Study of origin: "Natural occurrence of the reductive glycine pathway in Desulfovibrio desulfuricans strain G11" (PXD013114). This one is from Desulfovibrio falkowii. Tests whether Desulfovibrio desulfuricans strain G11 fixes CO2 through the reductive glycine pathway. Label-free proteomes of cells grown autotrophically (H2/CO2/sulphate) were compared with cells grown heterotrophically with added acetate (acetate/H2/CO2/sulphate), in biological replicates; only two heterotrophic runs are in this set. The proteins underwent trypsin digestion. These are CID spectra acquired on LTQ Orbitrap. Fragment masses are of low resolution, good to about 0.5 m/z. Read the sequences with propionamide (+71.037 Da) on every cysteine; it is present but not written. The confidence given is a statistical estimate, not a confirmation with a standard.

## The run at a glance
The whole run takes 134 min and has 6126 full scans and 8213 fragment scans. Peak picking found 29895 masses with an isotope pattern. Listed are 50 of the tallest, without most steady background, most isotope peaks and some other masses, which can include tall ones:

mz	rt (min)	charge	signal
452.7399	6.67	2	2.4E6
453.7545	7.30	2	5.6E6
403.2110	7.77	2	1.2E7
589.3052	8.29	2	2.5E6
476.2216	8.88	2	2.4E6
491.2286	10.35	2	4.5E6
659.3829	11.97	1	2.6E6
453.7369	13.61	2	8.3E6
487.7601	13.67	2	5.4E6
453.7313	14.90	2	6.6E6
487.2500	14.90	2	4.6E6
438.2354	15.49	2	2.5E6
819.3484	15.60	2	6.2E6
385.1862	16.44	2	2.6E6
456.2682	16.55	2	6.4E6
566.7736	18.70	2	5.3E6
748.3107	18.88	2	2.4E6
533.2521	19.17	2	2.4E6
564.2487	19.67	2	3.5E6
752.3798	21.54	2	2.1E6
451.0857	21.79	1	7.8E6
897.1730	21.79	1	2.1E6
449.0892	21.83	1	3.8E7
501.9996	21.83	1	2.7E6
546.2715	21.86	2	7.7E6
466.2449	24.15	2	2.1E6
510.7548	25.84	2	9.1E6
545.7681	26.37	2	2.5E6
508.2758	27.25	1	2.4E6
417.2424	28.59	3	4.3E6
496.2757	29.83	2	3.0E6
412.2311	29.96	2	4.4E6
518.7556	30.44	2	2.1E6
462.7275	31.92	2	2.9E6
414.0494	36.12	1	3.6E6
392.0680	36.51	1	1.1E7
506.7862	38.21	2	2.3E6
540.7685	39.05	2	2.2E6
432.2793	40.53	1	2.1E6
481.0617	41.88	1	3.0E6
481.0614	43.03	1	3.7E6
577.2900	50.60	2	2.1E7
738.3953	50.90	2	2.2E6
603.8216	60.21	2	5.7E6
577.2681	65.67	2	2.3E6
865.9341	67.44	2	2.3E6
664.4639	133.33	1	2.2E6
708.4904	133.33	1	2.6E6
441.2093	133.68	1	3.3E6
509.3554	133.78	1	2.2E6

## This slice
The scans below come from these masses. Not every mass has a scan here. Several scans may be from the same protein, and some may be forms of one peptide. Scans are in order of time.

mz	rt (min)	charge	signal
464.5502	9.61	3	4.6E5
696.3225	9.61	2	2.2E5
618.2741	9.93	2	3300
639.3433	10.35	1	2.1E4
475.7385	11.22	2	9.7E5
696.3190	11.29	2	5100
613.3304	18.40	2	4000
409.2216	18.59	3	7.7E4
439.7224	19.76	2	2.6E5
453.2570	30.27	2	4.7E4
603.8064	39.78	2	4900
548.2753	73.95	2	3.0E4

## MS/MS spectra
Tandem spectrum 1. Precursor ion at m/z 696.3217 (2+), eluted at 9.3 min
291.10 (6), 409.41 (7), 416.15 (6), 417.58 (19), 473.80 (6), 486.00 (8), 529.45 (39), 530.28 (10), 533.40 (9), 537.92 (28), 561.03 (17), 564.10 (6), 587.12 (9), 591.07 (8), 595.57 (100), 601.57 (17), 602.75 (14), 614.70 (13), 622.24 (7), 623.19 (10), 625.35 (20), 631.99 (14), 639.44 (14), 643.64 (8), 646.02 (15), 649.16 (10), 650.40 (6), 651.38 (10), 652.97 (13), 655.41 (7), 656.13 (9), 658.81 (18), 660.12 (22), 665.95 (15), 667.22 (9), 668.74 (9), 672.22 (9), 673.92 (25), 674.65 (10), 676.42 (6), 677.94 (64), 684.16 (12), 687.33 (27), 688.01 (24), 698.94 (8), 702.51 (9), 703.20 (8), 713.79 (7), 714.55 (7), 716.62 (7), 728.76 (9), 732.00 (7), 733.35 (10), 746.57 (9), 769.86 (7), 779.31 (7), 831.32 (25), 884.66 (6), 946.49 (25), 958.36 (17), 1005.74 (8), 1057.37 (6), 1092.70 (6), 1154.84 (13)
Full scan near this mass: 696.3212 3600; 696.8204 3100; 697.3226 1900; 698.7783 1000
Interpretation: SDDQDETAINKR
Confidence: confident
Peak identities:
595.57: y10(2+)
537.92: y9(2+)
687.33: p-18(2+)
831.32: y7
946.49: y8
958.36: b9-17
601.57: y5
561.03: b5
652.97: y11(2+)
702.51: y6
672.22: b6-18
473.80: y8(2+)
416.15: y7(2+)

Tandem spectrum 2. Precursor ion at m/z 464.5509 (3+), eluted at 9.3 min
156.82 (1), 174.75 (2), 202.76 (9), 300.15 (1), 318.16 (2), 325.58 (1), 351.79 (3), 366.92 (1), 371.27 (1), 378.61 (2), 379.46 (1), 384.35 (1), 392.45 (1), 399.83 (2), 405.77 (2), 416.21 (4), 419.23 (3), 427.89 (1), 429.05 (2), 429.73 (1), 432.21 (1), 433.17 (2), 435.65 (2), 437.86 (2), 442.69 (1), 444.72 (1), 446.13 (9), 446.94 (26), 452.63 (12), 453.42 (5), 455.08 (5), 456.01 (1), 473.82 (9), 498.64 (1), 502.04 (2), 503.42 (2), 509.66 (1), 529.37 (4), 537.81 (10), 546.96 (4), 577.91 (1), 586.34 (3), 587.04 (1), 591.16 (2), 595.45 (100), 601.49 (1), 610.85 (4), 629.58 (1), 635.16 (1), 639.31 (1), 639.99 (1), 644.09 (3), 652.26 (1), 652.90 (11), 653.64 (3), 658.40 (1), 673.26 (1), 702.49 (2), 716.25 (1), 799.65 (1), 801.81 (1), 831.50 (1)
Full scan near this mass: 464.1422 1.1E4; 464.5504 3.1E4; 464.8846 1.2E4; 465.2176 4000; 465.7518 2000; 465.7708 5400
The same neutral mass as scan 1, at another charge and at about the same time. Recurring here: scan 1's y6, y7(2+), y8(2+), y9(2+), y10(2+) and y11(2+).
Interpretation: SDDQDETAINKR
Confidence: confident
Peak identities:
595.45: y10(2+)
652.90: y11(2+)
537.81: y9(2+)
446.13: b4
202.76: b2
473.82: y8(2+)
416.21: y7(2+)
586.34: y10-18(2+)
351.79: y6(2+)
702.49: y6

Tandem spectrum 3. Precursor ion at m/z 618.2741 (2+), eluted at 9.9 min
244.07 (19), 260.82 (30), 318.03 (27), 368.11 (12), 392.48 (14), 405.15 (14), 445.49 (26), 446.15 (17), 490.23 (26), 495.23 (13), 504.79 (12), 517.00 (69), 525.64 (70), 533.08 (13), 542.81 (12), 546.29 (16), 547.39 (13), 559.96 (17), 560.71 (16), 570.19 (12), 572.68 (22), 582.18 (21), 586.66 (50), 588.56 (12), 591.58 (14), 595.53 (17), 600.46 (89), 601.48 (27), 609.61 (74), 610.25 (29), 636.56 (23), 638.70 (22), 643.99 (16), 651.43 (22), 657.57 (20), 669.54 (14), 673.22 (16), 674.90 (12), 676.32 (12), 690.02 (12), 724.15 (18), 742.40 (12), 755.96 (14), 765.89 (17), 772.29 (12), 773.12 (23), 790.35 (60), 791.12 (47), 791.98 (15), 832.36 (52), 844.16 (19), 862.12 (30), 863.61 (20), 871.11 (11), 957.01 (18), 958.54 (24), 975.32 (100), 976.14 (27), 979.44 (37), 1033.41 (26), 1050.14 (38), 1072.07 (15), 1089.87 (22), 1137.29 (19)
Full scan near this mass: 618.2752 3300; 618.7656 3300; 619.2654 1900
Relative to scan 2, this peptide measures about 156.10 Da lighter. The peaks in common include that scan's b4. Moved by the same mass, divided by the ion's charge: that scan's y6 to 546.29 (y5 here), y10(2+) to 517.00 (y9(2+) here).
Interpretation: SDDQDETAINK
Confidence: confident
Peak identities:
975.32: b9
609.61: p-18(2+)
517.00: y9(2+)
790.35: y7
862.12: b8
318.03: b3
976.14: b9 M+1
1033.41: y9
773.12: b7-18
844.16: b8-18
244.07: y2-17
446.15: b4
546.29: y5
673.22: b6-17
690.02: b6
772.29: y7-18

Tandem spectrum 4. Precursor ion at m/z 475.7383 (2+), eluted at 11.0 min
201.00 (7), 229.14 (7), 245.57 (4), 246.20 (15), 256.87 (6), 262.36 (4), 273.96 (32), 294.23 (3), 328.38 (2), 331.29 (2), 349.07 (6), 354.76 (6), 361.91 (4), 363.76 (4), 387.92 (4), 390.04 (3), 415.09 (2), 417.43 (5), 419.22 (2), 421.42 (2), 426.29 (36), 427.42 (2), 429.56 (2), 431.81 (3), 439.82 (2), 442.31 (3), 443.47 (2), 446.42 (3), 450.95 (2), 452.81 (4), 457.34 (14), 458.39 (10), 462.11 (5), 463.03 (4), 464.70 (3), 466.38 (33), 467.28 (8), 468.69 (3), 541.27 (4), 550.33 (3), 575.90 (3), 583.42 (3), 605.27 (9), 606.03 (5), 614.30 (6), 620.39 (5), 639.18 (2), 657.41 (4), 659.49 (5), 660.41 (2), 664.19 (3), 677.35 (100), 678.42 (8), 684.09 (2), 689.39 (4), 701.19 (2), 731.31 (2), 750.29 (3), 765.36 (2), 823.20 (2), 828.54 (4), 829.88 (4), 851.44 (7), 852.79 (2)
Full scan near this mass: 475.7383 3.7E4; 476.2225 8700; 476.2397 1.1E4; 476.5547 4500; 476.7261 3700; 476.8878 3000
Interpretation: VCGGTLSSR
Confidence: confident
Peak identities:
677.35: y7
426.29: y8(2+)
466.38: p-18(2+)
273.96: b2
246.20: a2
678.42: y7 M+1
851.44: y8
349.07: y3
620.39: y6
689.39: b7

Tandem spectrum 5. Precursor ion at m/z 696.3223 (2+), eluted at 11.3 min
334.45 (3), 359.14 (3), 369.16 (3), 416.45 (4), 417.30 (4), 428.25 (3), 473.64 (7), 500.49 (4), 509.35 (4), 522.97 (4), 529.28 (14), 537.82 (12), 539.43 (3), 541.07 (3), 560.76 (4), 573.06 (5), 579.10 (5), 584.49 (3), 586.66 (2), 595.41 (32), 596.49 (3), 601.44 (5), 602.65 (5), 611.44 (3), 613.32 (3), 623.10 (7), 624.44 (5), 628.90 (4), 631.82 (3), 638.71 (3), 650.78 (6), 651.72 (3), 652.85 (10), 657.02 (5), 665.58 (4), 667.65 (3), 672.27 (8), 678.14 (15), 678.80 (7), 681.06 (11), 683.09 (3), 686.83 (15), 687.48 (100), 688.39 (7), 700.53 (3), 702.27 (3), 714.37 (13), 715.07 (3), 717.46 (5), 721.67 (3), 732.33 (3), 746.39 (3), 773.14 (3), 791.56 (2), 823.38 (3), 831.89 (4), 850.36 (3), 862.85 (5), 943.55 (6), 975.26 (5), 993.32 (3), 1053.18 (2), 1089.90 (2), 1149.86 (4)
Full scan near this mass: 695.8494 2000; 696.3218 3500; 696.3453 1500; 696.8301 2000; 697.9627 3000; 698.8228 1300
Same neutral mass as scan 2, at another charge, but 2 min later. Shared peaks include that scan's y9(2+), y10(2+) and y11(2+).
Interpretation: SDDQDETAINKR
Confidence: confident
Peak identities:
687.48: p-18(2+)
595.41: y10(2+)
537.82: y9(2+)
652.85: y11(2+)
672.27: b6-18
975.26: b9
601.44: y5
428.25: b4-18

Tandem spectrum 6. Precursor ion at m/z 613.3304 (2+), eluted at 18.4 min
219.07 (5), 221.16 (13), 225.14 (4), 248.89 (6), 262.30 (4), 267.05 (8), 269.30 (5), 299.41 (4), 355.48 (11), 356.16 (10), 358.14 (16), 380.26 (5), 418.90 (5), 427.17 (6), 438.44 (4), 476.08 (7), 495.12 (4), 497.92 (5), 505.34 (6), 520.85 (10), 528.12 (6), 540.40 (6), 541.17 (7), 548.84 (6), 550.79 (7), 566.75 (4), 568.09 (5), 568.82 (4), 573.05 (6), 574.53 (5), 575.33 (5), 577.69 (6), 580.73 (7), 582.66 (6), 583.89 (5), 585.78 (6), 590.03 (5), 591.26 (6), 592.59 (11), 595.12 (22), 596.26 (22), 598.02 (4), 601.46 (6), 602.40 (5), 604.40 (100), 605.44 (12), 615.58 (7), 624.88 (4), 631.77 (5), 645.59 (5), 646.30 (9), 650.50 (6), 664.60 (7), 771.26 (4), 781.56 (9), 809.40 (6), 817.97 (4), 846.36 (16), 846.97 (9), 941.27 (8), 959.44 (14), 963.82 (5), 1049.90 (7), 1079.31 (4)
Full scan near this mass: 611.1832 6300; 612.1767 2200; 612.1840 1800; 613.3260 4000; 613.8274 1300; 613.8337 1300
Interpretation: EHIGGGTELGKK
Confidence: confident
Peak identities:
604.40: p-18(2+)
846.36: y9
959.44: y10
267.05: b2
476.08: b5-18
427.17: y4-18
771.26: y8-18

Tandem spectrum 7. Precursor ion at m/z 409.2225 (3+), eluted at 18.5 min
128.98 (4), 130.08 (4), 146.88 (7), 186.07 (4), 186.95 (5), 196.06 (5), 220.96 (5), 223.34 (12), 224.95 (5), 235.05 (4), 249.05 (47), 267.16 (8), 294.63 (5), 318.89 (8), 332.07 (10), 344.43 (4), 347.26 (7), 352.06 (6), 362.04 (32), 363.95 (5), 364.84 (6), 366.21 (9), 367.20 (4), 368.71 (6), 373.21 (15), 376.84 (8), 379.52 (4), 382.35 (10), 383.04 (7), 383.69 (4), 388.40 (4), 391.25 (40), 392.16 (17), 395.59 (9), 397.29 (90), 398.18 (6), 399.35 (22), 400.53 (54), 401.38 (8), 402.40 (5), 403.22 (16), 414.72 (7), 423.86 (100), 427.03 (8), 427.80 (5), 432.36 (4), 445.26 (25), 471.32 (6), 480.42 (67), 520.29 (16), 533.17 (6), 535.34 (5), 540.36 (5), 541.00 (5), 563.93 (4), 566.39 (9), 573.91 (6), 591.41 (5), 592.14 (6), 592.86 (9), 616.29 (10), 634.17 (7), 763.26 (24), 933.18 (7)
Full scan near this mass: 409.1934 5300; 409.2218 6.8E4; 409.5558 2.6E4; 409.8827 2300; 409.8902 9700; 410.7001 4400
Interpretation: EHIGGGTELGKK
Confidence: confident
Peak identities:
423.86: y9(2+)
480.42: y10(2+)
249.05: b2-18
391.25: b8(2+)
362.04: b3-18
445.26: y4
763.26: b8-18
403.22: p-18(3+)
223.34: y4(2+)
382.35: b8-18(2+)
332.07: y3
395.59: y8(2+)
267.16: b2
130.08: y1-17

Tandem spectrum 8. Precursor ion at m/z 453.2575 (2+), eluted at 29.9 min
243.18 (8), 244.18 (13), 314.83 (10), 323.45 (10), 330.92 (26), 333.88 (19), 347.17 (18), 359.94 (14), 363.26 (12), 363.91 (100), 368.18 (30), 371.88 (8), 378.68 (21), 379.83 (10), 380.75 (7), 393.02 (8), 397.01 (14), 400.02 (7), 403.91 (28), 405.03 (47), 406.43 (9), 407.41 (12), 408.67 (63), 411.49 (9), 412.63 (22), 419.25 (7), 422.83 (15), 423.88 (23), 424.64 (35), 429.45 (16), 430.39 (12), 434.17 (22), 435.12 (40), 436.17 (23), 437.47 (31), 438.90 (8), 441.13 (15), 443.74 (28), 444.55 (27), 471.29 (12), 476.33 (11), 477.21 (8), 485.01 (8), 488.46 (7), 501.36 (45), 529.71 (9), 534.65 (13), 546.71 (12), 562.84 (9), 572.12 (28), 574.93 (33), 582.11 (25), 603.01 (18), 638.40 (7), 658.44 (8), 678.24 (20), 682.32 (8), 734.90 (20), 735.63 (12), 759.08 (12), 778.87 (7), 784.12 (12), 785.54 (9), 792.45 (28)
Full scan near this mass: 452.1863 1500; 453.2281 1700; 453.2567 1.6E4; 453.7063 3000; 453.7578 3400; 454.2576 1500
Interpretation: LGYAAVSPK
Confidence: confident
Peak identities:
405.03: b4
501.36: y5
574.93: b6
368.18: y7(2+)
572.12: y6
330.92: y3
333.88: b3
759.08: b8

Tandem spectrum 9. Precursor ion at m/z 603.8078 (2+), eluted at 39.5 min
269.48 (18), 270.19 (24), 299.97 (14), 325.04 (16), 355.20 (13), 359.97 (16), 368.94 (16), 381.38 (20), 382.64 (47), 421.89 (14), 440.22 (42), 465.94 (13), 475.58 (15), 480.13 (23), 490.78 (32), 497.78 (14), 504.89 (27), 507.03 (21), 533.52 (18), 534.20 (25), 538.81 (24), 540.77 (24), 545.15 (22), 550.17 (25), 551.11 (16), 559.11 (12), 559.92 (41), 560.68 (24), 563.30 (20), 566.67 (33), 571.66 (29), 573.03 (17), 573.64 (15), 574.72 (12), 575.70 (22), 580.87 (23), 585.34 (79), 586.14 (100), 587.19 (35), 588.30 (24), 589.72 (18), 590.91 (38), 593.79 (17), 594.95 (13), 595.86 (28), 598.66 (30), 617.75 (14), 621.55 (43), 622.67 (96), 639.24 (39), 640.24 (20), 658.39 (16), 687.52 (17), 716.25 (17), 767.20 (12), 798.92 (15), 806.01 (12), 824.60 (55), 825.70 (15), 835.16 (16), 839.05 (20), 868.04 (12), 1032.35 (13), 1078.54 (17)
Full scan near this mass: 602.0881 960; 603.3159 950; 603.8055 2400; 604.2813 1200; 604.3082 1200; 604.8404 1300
Interpretation: DPGIGQTTVYR
Confidence: confident
Peak identities:
824.60: y7
440.22: b5
639.24: y5
270.19: b3
640.24: y5 M+1
825.70: y7 M+1
497.78: y9(2+)
355.20: a4
1032.35: b10

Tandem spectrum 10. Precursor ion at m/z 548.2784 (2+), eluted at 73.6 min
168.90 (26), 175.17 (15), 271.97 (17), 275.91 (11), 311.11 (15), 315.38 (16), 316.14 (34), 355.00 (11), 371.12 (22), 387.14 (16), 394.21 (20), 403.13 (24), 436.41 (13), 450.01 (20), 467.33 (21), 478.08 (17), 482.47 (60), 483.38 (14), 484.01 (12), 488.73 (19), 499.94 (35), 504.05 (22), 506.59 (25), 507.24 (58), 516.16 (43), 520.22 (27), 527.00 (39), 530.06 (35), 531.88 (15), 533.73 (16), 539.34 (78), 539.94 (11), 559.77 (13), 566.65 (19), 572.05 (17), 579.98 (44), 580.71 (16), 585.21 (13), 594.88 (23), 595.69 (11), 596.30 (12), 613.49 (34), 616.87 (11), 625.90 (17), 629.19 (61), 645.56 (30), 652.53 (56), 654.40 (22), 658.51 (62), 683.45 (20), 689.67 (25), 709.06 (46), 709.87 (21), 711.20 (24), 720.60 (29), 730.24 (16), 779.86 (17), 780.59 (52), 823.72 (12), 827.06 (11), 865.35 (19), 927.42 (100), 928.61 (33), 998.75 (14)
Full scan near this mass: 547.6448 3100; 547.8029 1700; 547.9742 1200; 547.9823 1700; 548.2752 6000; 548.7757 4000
Interpretation: PAFAEIYER
Confidence: confident
Peak identities:
927.42: y7
539.34: p-18(2+)
629.19: b6
780.59: y6
709.06: y5
579.98: y4
516.16: b5
499.94: y8(2+)
316.14: b3
928.61: y7 M+1
168.90: b2
709.87: y5 M+1
467.33: y3
450.01: y3-17
387.14: b4
175.17: y1

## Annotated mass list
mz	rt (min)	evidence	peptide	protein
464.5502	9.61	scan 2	SDDQDETAINKR	adk
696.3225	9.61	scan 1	SDDQDETAINKR	adk
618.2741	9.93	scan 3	SDDQDETAINK	adk
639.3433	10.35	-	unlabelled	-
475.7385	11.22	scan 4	VCGGTLSSR	adk
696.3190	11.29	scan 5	SDDQDETAINKR	adk
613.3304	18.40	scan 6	EHIGGGTELGKK	adk
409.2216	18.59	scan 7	EHIGGGTELGKK	adk
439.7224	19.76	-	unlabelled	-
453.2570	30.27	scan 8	LGYAAVSPK	Aminotransferase (A0ABQ0E4E8)
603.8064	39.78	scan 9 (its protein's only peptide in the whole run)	DPGIGQTTVYR	Ferric uptake regulation protein (A0ABQ0E9K6) (rests on one peptide)
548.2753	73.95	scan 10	PAFAEIYER	Helix-turn-helix domain-containing protein (A0ABQ0E8Y0)

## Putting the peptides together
- Scans 1, 2, 3, 4, 5, 6 and 7: 4 peptides of Adenylate kinase (adk, A0ABQ0E4Z5). These scans cover residues 37-48 and 153-173 of its 223 residues.